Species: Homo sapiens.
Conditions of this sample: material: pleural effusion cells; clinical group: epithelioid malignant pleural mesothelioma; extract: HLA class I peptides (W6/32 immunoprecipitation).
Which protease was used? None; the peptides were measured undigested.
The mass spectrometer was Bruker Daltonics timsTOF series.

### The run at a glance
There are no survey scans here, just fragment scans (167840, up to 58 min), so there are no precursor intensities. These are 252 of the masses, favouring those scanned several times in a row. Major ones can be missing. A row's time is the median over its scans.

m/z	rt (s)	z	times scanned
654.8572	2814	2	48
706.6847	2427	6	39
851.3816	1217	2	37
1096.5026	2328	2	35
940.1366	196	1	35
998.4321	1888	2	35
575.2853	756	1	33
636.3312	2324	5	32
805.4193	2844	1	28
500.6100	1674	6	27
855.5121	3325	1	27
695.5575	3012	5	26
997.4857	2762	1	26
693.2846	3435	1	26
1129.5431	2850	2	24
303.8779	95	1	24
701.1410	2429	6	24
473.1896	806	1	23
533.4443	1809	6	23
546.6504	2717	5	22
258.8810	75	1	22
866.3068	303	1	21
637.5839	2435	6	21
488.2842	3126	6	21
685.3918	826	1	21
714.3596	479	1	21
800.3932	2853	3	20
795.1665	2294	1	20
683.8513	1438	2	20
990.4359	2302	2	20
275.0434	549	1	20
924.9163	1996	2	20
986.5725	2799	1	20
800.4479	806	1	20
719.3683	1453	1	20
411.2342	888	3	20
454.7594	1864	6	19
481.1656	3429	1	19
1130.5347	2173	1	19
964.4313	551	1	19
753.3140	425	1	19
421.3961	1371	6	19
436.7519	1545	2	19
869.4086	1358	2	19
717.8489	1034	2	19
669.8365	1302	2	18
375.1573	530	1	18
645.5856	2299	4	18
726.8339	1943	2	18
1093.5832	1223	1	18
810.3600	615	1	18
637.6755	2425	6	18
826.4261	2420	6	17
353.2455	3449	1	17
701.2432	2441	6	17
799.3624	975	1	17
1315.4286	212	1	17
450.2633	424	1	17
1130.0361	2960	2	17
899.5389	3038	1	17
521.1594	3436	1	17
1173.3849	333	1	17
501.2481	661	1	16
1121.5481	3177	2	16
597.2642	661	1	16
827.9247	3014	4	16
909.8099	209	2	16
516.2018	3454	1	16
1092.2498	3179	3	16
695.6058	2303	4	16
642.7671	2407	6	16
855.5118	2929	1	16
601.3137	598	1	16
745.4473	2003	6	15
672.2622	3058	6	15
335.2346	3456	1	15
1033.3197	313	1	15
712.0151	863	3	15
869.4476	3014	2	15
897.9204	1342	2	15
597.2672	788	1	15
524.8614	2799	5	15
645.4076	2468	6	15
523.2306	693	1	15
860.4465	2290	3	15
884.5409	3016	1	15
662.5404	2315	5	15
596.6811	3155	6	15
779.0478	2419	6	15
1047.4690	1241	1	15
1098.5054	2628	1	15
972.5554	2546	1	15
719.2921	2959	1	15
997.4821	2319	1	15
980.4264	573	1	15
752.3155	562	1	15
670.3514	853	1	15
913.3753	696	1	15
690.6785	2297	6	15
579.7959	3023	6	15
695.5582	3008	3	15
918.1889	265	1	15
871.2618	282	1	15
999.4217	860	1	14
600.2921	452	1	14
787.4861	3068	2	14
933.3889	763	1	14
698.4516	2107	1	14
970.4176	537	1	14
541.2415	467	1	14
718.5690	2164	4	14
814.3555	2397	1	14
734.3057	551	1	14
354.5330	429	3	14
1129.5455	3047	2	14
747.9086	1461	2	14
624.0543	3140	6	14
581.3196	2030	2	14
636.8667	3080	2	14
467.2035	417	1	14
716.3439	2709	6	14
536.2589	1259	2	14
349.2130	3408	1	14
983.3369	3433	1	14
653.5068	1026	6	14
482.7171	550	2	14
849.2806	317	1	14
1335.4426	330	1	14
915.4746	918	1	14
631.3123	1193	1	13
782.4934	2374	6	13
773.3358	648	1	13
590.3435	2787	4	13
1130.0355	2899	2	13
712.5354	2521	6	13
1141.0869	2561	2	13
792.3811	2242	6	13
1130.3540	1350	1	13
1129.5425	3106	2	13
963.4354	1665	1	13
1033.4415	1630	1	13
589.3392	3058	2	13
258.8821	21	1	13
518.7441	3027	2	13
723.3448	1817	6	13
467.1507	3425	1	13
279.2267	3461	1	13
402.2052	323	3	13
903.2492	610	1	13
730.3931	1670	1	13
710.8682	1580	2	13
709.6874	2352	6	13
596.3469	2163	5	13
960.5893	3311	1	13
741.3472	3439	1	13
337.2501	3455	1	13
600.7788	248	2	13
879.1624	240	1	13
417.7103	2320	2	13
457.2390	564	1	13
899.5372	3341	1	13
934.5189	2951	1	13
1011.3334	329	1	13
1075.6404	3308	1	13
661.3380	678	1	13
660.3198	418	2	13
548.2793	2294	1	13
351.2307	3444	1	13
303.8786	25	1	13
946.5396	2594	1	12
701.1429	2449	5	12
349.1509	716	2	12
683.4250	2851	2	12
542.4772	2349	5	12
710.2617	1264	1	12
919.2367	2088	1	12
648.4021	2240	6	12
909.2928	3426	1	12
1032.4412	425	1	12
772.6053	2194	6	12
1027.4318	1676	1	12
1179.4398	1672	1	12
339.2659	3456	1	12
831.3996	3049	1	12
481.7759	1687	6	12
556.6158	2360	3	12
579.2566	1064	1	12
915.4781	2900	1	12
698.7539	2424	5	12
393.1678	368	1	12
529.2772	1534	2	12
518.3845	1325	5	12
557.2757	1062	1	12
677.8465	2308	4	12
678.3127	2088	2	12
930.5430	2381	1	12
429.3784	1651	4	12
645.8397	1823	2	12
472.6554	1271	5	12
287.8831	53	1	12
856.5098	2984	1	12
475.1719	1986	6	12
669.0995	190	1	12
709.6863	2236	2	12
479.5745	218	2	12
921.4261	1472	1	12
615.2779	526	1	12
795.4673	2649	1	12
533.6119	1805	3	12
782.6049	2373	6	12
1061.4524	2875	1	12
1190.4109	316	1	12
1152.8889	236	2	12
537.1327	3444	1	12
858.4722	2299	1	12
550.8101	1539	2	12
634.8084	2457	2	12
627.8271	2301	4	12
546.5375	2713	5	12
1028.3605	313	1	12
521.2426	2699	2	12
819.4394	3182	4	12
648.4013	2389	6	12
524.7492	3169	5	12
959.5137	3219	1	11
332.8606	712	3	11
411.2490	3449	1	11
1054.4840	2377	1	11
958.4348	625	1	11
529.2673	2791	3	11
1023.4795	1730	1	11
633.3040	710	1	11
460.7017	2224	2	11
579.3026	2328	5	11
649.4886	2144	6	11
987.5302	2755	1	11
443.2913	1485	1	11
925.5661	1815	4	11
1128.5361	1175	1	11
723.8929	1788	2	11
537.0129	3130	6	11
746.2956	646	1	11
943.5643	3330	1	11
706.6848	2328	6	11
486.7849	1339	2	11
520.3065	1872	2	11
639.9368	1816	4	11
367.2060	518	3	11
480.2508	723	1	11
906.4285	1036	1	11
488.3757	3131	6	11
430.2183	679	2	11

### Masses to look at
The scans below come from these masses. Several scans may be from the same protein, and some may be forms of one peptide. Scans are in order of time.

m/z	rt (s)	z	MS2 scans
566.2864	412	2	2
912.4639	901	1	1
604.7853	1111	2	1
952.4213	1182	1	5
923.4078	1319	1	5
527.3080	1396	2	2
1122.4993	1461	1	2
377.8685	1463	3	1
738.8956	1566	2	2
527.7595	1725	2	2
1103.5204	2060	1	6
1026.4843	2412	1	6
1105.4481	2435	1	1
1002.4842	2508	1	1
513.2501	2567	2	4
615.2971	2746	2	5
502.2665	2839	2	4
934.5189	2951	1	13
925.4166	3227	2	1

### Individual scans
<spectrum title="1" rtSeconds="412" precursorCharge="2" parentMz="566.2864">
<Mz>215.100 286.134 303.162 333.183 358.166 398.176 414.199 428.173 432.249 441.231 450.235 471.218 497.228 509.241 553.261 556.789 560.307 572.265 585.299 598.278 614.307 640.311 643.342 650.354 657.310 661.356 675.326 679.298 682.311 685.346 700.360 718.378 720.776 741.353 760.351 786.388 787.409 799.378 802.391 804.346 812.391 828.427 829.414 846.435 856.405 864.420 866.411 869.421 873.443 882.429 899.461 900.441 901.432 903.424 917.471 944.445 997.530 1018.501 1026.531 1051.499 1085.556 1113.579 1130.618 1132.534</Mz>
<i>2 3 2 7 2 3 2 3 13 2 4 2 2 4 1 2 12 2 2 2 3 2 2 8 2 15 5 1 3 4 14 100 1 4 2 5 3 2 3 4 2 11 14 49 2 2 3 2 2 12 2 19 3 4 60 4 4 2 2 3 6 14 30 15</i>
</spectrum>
Fragment annotation:
ion	m/z
y7	718.378
y9	917.471
y8	846.435
b9	900.441
y6	661.356
y8-NH3	829.414
y7-H2O	700.360
y4	432.249
y5	560.307
b9-H2O	882.429
y8-H2O	828.427
y3	333.183
y9-H2O^2	450.235
b9 iso1	901.432
b3	286.134
b7-H2O	682.311
b5	471.218
y9-H2O	899.461
internal AQGT	358.166
y6-H2O	643.342
b8	799.378
b2	215.100
b6	572.265
b4	414.199
ID: DVAQGTQVTGR [secure]

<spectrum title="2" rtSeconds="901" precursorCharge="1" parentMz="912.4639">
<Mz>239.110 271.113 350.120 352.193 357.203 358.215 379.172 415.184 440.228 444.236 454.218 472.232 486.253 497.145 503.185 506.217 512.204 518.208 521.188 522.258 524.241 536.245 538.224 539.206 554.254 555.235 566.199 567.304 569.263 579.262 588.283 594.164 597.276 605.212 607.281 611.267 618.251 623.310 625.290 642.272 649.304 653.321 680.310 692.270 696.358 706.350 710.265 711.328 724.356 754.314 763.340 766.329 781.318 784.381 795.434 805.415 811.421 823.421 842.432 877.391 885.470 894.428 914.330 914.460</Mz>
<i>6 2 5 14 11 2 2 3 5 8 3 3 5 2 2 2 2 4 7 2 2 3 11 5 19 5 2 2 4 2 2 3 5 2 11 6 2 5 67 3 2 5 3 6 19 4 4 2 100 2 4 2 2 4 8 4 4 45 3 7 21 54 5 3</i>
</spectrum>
Fragment annotation:
ion	m/z
b7	724.356
b6	625.290
b8	823.421
b5	554.254
a7	696.358
b3	352.193
b6-H2O	607.281
a8	795.434
b2	239.110
b8-H2O	805.415
y8	811.421
b7-H2O	706.350
b5-H2O	536.245
ID: THISDAVVA [probable]

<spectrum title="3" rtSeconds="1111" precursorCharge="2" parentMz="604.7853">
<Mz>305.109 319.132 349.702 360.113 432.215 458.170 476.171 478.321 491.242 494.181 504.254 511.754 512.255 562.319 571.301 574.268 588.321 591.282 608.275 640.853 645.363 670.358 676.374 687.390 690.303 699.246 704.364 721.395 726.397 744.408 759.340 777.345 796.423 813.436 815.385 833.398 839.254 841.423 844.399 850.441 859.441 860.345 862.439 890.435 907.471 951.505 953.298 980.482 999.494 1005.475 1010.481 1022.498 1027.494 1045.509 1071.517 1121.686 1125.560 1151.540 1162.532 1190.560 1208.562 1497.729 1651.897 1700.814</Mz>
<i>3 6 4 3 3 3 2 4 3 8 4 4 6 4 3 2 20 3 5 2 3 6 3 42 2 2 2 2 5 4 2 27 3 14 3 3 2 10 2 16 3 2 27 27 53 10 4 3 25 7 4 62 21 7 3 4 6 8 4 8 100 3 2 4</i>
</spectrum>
Fragment annotation:
ion	m/z
p	1208.562
y8	1022.498
y7	907.471
y5	687.390
b7	777.345
b8	890.435
a8	862.439
a9	999.494
b9	1027.494
y4	588.321
y6	850.441
y9	1151.540
y8-NH3	1005.475
y5-NH3	670.358
y2	319.132
y8^2	511.754
y3	432.215
y4-NH3	571.301
b7-H2O	759.340
ID: GEDGYVRIHY [secure]

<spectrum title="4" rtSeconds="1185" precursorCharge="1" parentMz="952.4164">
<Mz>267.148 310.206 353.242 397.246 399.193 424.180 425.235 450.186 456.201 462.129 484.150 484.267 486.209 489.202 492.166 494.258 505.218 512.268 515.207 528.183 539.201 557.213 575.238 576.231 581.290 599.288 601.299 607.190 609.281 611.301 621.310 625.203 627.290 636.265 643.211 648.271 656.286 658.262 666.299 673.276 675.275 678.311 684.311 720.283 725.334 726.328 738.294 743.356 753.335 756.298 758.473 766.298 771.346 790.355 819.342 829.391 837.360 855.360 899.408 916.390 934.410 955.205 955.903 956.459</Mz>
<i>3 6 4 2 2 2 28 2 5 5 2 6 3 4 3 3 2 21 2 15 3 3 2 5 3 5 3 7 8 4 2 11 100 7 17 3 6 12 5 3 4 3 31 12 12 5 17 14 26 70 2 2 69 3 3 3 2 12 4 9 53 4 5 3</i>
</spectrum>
Fragment annotation:
ion	m/z
b6	627.290
b8	771.346
p-H2O	934.410
b7	684.311
b4	425.235
b8-H2O	753.335
b5	512.268
y5	528.183
a8	743.356
b6-H2O	609.281
a5	484.267
a3	310.206
b7-H2O	666.299
a6	599.288
b5-H2O	494.258
a4	397.246
ID: [-17.0265]-QLISSDGSY [secure]

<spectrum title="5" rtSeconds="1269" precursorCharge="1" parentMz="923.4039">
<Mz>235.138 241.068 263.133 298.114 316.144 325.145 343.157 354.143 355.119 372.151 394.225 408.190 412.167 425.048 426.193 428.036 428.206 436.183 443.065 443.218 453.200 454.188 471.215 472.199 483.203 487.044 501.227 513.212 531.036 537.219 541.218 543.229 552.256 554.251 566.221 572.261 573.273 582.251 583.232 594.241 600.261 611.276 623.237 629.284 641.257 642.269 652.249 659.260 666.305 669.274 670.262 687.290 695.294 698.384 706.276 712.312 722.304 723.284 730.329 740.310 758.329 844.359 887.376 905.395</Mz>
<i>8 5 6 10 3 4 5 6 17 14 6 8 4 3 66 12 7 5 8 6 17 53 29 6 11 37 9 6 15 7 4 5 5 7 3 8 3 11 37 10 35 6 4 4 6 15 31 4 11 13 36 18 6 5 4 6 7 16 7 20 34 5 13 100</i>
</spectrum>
Fragment annotation:
ion	m/z
p-H2O	905.395
b5-NH3	454.188
b6-NH3	583.232
b7-NH3	670.262
b6	600.261
b8	758.329
b5	471.215
b8-H2O	740.310
b7	687.290
b4-NH3	355.119
y4	453.200
b4	372.151
b7-H2O	669.274
b6-H2O	582.251
y7	666.305
a6	572.261
a8	730.329
a5	443.218
b4-H2O	354.143
internal EGGV	343.157
y5	552.256
a6 iso1	573.273
internal VES	316.144
ID: QEGGVESAF [secure]

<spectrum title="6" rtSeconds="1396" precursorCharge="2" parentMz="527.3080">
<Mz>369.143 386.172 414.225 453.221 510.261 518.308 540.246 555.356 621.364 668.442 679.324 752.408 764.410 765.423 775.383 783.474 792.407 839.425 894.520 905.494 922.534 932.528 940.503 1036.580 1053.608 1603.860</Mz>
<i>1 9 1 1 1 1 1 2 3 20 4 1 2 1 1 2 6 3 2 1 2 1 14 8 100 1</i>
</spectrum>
Fragment annotation:
ion	m/z
p	1053.608
y6	668.442
b3	386.172
b7-NH3	792.407
b6-NH3	679.324
b8	922.534
y7	783.474
a8	894.520
b8-NH3	905.494
b3-NH3	369.143
b5	540.246
p-H2O^2	518.308
ID: NRDPGRLIL [secure]

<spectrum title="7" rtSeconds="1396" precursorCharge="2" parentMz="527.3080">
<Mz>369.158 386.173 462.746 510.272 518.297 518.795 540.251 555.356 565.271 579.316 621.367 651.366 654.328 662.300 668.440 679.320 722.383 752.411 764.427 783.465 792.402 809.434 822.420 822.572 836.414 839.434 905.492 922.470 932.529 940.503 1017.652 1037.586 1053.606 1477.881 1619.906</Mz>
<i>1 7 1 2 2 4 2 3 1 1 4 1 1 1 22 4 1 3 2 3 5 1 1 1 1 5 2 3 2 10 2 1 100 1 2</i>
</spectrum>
The same precursor as scan 6 and at about the same time. Shared peaks include that scan's b3, b5, y6 and y7.
Fragment annotation:
ion	m/z
p	1053.606
y6	668.440
b3	386.173
b7-NH3	792.402
b6-NH3	679.320
p-NH3^2	518.795
y7	783.465
p-H2O^2	518.297
b8-NH3	905.492
b5	540.251
b7	809.434
b3-NH3	369.158
ID: NRDPGRLIL [secure]

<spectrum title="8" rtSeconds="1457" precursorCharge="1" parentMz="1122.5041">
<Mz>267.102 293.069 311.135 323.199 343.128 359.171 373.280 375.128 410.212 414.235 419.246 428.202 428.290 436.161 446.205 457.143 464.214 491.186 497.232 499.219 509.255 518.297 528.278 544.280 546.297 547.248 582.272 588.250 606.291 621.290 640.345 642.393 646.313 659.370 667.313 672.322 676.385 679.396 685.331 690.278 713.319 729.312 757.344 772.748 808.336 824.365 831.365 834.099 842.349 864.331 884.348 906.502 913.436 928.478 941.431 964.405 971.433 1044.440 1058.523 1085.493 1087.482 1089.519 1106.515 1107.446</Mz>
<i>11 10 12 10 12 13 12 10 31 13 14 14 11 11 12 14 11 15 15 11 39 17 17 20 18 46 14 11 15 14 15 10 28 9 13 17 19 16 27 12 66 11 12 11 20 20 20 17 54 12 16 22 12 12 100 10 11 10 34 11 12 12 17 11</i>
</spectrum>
Fragment annotation:
ion	m/z
b8	941.431
b6	713.319
b7	842.349
y4	547.248
y5	646.313
a6	685.331
b7-H2O	824.365
a8	913.436
y6-H2O	757.344
ID: AEFEVHEVY [secure]

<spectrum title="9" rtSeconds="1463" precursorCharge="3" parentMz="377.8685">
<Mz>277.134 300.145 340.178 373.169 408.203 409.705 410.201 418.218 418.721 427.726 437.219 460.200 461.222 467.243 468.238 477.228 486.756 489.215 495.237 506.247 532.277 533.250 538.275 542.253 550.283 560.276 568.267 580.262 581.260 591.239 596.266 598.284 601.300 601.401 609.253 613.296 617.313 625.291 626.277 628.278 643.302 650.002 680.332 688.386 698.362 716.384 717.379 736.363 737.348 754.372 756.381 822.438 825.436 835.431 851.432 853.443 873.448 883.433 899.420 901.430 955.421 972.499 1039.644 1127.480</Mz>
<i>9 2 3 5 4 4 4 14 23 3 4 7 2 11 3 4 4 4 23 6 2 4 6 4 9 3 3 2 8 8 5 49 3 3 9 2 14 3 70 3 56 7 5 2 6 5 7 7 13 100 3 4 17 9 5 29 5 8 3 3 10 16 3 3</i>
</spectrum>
Fragment annotation:
ion	m/z
b6	754.372
b5	626.277
a5	598.284
b7	853.443
b4	495.237
a7	825.436
b7-H2O^2	418.218
b6-NH3	737.348
a4	467.243
b5-NH3	609.253
b2-NH3	277.134
b7-H2O	835.431
b6-H2O	736.363
internal RNSM	489.215
b3	408.203
b4-H2O	477.228
a4 iso1	468.238
ID: HRNSMKVFL [favoured]

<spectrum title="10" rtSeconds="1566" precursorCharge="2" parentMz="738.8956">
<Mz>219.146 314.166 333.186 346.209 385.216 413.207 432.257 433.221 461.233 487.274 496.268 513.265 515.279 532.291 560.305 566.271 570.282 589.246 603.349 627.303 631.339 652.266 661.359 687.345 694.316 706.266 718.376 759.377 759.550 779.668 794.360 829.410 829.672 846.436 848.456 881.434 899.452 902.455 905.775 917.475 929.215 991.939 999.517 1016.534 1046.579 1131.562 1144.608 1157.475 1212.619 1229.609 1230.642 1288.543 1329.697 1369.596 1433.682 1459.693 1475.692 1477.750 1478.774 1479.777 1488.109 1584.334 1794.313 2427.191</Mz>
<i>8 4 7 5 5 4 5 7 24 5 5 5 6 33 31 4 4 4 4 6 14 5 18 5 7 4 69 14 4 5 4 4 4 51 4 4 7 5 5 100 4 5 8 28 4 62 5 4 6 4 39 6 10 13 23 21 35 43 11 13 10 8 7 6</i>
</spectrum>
Relative to scan 1, the neutral mass is about 345.22 Da heavier. Shared peaks include scan 1's y3, y4, y6, y7 and y8. Moved by the same mass: scan 1's b2 to 560.305 (b5 here), b3 to 631.339 (b6 here), b6 to 917.475 (b9 here), b8 to 1144.608 (b11 here).
Fragment annotation:
ion	m/z
b9	917.475
y7	718.376
y11	1131.562
y8	846.436
y12	1230.642
b5	560.305
y10	1016.534
b4	461.233
y6	661.359
b7	759.377
b6	631.339
y13	1329.697
a2	219.146
y10-NH3	999.517
y3	333.186
b9-H2O	899.452
y12-H2O	1212.619
b3	346.209
b11	1144.608
y4	432.257
y11^2	566.271
internal VVD	314.166
a6	603.349
y8-NH3	829.410
ID: FVVDVAQGTQVTGR [secure]

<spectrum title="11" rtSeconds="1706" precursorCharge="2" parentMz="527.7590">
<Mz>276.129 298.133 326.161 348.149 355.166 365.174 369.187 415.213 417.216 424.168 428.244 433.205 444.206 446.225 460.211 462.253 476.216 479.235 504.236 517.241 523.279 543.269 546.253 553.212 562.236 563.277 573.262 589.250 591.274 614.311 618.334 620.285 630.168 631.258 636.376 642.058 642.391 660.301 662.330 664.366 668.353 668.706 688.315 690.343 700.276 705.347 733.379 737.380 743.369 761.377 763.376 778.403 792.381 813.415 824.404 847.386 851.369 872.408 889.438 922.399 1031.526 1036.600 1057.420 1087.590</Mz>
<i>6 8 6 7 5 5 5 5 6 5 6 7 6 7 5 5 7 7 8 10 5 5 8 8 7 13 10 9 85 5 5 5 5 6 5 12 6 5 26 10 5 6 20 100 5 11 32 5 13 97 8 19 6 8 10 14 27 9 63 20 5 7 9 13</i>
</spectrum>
Fragment annotation:
ion	m/z
b6	690.343
b7	761.377
b5	591.274
b8	889.438
a7	733.379
a5	563.277
b7-H2O	743.369
b5-H2O	573.262
b8-NH3	872.408
internal GEFV	433.205
y3-NH3	348.149
y2-H2O	276.129
b4	444.206
ID: KEGEFVAQF [probable]

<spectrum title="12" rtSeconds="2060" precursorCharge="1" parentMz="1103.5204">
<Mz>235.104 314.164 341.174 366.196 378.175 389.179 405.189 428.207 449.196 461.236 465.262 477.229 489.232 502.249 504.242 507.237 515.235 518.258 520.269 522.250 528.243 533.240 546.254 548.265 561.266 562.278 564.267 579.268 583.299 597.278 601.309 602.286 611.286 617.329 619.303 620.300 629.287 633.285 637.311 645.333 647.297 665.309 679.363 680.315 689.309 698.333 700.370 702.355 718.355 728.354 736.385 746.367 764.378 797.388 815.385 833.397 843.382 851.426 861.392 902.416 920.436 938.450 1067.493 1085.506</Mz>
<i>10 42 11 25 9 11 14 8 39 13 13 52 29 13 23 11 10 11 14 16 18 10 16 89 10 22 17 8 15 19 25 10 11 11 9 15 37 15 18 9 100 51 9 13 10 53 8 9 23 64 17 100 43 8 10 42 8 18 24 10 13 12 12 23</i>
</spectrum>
Fragment annotation:
ion	m/z
b7-H2O	746.367
b6-H2O	647.297
y7	698.333
b6	665.309
b7	764.378
b8-H2O	833.397
y8	861.392
p-H2O	1085.506
y6	597.278
a6	637.311
b8	851.426
a7	736.385
b5	564.267
b5-H2O	546.254
y5-H2O	522.250
b9-H2O	920.436
y7-H2O	680.315
b9	938.450
b4	507.237
y2-H2O	235.104
y6-H2O	579.268
y8-H2O	843.382
ID: ELYTGTVSSF [secure]

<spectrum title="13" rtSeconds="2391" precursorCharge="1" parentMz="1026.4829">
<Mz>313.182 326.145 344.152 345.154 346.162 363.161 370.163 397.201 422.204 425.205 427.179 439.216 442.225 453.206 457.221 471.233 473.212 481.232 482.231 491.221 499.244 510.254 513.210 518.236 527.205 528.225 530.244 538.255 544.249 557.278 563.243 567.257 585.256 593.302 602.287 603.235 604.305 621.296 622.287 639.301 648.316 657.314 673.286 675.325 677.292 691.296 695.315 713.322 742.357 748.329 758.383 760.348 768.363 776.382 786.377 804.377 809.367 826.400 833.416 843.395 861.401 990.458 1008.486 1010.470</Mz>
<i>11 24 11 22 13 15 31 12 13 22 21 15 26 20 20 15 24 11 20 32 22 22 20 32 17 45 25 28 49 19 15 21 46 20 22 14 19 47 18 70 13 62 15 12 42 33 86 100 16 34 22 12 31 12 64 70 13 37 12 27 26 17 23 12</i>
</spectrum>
Fragment annotation:
ion	m/z
y7	713.322
y7-H2O	695.315
b8	804.377
b7-H2O	639.301
b8-H2O	786.377
b7	657.314
y6	585.256
y8	826.400
b6-H2O	538.255
b9-H2O	843.395
b4	442.225
b9	861.401
p-H2O	1008.486
b5	499.244
y6-H2O	567.257
y4-H2O	453.206
internal GGTF	363.161
y8-NH3	809.367
a8	776.382
a9	833.416
internal AIQ	313.182
b5-H2O	481.232
internal QGGT	344.152
ID: EAIQGGTFGF [secure]

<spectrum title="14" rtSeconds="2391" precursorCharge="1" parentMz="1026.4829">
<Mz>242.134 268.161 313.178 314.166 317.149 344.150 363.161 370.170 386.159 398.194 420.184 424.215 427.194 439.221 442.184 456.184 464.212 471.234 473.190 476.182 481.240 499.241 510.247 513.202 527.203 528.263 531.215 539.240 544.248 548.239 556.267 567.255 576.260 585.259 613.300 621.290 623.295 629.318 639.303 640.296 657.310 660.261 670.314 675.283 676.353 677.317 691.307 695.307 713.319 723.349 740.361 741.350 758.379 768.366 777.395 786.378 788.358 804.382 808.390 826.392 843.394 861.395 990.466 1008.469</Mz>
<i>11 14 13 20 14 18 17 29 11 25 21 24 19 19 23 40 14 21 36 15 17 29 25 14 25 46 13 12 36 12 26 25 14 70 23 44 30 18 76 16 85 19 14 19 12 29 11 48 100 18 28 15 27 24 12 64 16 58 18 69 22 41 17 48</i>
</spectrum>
Same precursor as scan 13 and at about the same time. Shared peaks include that scan's b5, b7, b8, b9, y6, y7 and y8.
Fragment annotation:
ion	m/z
y7	713.319
b7	657.310
b7-H2O	639.303
y6	585.259
y8	826.392
b8-H2O	786.378
b8	804.382
y7-H2O	695.307
p-H2O	1008.469
a6	528.263
b9	861.395
y3	370.170
b5	499.241
b6	556.267
y6-H2O	567.255
b9-H2O	843.394
b3	314.166
y8-H2O	808.390
internal QGGT	344.150
a7	629.318
internal GGTF	363.161
b5-H2O	481.240
b7-NH3	640.296
internal AIQ	313.178
b6-NH3	539.240
ID: EAIQGGTFGF [secure]

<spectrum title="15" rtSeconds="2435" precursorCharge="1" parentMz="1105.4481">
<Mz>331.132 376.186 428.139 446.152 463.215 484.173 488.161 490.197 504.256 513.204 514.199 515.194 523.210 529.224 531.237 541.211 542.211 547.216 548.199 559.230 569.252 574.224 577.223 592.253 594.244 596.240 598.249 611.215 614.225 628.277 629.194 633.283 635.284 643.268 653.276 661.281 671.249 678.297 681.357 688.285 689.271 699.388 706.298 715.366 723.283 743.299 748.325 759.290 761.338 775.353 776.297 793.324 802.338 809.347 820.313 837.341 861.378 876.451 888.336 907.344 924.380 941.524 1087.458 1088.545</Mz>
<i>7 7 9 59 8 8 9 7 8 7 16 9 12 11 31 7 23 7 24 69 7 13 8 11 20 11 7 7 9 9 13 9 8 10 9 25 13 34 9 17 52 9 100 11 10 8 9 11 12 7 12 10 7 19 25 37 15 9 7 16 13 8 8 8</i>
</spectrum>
Fragment annotation:
ion	m/z
b6	706.298
b5	559.230
b4	446.152
b6-NH3	689.271
b7	837.341
a5	531.237
b7-NH3	820.313
b5-NH3	542.211
a7	809.347
b6-H2O	688.285
b8-NH3	907.344
b8	924.380
y4-H2O	529.224
b4-H2O	428.139
internal SDLF	463.215
p-H2O	1087.458
y6	775.353
b5-H2O	541.211
y4	547.216
b3	331.132
internal DLF	376.186
ID: NESDLFMSY [secure]

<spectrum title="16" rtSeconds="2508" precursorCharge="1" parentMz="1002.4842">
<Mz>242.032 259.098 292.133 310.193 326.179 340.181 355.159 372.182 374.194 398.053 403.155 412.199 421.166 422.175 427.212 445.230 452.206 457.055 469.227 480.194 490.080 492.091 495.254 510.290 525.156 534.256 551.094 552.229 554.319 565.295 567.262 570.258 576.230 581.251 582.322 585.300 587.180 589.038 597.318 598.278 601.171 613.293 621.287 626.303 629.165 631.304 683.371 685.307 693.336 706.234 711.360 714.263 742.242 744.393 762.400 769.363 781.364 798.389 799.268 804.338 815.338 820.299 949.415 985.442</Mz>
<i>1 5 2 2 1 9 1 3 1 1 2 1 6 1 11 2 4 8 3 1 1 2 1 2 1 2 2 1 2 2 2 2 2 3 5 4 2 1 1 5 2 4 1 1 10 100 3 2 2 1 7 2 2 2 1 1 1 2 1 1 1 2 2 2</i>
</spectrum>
Fragment annotation:
ion	m/z
y5	631.304
internal PIES	427.212
internal PIE	340.181
b7	711.360
y3	421.166
b6	582.322
b3	259.098
y5-H2O	613.293
b5-NH3	452.206
b4	372.182
b5	469.227
a7	683.371
y6	744.393
a6	554.319
y4	534.256
b8	798.389
y2	292.133
b7-H2O	693.336
p-NH3	985.442
y3-H2O	403.155
b6-NH3	565.295
y3 iso1	422.175
b8-NH3	781.364
b4-NH3	355.159
ID: SNGIPIESW [secure]

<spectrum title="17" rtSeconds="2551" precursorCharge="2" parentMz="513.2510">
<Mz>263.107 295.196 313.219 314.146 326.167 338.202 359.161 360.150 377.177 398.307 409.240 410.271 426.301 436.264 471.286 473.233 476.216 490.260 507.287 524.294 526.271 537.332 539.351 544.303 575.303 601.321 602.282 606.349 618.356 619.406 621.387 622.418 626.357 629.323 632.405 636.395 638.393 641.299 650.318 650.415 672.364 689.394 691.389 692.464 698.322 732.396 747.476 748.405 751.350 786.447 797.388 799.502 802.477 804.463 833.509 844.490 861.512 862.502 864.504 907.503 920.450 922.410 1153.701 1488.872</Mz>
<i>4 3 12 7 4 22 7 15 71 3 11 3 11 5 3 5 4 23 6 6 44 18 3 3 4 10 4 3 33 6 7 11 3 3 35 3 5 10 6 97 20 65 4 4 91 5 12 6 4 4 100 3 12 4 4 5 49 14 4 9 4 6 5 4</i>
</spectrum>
Fragment annotation: no assignments
ID: unassigned

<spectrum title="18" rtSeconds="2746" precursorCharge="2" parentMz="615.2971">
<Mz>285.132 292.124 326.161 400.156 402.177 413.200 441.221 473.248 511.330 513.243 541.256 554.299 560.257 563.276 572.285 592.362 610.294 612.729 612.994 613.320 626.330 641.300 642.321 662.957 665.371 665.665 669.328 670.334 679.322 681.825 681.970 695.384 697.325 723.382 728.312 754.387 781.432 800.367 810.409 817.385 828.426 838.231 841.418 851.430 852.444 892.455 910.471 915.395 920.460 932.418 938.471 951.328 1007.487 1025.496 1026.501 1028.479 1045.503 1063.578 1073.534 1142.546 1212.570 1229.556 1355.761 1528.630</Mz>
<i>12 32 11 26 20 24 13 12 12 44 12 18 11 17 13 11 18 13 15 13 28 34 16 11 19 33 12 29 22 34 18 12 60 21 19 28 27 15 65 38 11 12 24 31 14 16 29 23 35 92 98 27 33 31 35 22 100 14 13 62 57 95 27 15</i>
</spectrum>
Fragment annotation:
ion	m/z
y8	1045.503
b8	938.471
y7	932.418
b7	810.409
y9	1142.546
b6	697.325
b9^2	513.243
y6	817.385
b8-H2O	920.460
b9 iso1	1026.501
b9-H2O	1007.487
y2	292.124
b9	1025.496
y5	670.334
a8	910.471
internal DFH	400.156
b4	413.200
y7-NH3	915.395
y8-NH3	1028.479
b6-H2O	679.322
internal PIDFHL	723.382
y3-H2O	402.177
internal PIDFH	610.294
y9-NH3^2	563.276
y6-NH3	800.367
a6	669.328
internal FH	285.132
b5	560.257
ID: SPIDFHLQSW [secure]

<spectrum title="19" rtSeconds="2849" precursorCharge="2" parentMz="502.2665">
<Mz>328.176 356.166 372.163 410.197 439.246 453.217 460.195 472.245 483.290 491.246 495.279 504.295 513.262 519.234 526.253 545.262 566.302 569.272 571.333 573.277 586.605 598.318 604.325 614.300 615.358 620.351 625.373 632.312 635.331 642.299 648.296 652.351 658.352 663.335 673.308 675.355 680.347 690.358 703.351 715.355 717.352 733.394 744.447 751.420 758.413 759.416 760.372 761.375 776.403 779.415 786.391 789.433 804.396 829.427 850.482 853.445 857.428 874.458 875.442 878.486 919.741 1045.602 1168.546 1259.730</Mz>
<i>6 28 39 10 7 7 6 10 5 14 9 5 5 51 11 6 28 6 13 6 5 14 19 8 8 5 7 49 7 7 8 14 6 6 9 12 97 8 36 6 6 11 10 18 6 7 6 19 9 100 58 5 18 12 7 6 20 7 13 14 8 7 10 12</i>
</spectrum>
Fragment annotation:
ion	m/z
b7	786.391
b3	372.163
b8	857.428
a8	829.427
b5	526.253
b6	673.308
y6-NH3	615.358
ID: SHFGPFIAK [secure]

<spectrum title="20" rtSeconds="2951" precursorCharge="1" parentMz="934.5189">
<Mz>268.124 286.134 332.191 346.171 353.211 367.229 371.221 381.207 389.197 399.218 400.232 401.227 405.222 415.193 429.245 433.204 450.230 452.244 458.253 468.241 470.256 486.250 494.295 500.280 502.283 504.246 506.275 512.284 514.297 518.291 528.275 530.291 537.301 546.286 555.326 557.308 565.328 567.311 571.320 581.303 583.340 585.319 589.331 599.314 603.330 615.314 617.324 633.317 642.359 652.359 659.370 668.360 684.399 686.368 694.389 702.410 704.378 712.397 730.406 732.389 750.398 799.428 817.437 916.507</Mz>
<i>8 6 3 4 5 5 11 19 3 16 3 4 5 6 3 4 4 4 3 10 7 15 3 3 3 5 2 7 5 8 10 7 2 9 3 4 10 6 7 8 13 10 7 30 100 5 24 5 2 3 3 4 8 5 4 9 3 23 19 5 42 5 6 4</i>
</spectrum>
Fragment annotation:
ion	m/z
y6	603.330
y7	750.398
b6-H2O	599.314
b6	617.324
b7-H2O	712.397
b7	730.406
internal PTSI	399.218
internal PTSIS	486.250
y6-H2O	585.319
a7	702.410
internal PTS-H2O	268.124
b5-H2O	512.284
b5	530.291
a6	589.331
internal PTS	286.134
b8	817.437
b8-H2O	799.428
y7-H2O	732.389
internal FPTS	433.204
p-H2O	916.507
internal FPT	346.171
b4	429.245
internal TSIS	389.197
b3	332.191
y5	506.275
ID: IAFPTSISV [secure]

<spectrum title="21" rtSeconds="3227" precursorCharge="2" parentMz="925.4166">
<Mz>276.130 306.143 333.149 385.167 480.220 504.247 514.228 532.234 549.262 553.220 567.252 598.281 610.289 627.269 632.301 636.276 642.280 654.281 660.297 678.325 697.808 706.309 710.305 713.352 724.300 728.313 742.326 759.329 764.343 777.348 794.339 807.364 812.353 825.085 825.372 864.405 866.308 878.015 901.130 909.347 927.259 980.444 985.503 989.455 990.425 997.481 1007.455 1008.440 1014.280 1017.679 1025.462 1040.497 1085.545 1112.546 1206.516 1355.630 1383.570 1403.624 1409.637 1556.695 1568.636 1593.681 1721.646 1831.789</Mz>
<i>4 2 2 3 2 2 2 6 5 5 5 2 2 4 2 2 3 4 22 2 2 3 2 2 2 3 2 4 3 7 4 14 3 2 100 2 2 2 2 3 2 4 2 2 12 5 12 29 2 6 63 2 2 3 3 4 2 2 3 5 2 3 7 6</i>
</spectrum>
Fragment annotation:
ion	m/z
y7	825.372
b10	1025.462
b10-NH3	1008.440
internal PTEGFQ	660.297
y7-H2O	807.364
b10-H2O	1007.455
internal PTEGF	532.234
a10	997.481
b5	567.252
b15	1556.695
b8-H2O	794.339
y2-H2O	276.130
y5	627.269
b6	654.281
internal PTEG	385.167
b14	1409.637
b8	812.353
y6	728.313
internal GFQ	333.149
y6-H2O	710.305
b3	306.143
b6-H2O	636.276
y4-H2O	480.220
ID: TFGFNSSANVPTEGFQF [secure]

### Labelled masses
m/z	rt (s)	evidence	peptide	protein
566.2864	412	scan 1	DVAQGTQVTGR	PA2G4
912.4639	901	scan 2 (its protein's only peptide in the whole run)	THISDAVVA	CEP350 (rests on one peptide)
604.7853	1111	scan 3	GEDGYVRIHY	EIF3I
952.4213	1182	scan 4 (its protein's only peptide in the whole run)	[-17.0265]-QLISSDGSY	RBAK (rests on one peptide)
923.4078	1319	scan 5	QEGGVESAF	CAPG
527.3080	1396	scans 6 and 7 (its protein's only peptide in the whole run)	NRDPGRLIL	PWWP2B (rests on one peptide)
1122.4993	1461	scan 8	AEFEVHEVY	PA2G4
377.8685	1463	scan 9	HRNSMKVFL (uncertain)	SEMA4B, if the peptide is right
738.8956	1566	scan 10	FVVDVAQGTQVTGR	PA2G4
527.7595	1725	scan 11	KEGEFVAQF	PA2G4
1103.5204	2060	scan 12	ELYTGTVSSF	SEMA4B
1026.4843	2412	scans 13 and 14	EAIQGGTFGF	KPNA4
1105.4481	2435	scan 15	NESDLFMSY	CAPG
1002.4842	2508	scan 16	SNGIPIESW	CTDSPL2
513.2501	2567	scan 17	unknown	-
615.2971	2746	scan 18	SPIDFHLQSW	CEP192
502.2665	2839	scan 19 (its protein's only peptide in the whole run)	SHFGPFIAK	TTPAL (rests on one peptide)
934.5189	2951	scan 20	IAFPTSISV	PA2G4
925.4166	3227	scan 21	TFGFNSSANVPTEGFQF	KPNA4

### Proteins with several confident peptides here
- Scans 1, 8, 10, 11 and 20: 5 peptides of Proliferation-associated protein 2G4 (PA2G4, Q9UQ80). These scans cover residues 74-82, 125-138, 216-224 and 311-319 of its 394 residues.
- Scans 5 and 15: 2 peptides of Macrophage-capping protein (CAPG, P40121). These scans cover residues 101-109 and 117-125 of its 348 residues.
- Scans 13, 14 and 21: 2 peptides of Importin subunit alpha-3 (KPNA4, O00629). These scans cover residues 499-521 of its 521 residues.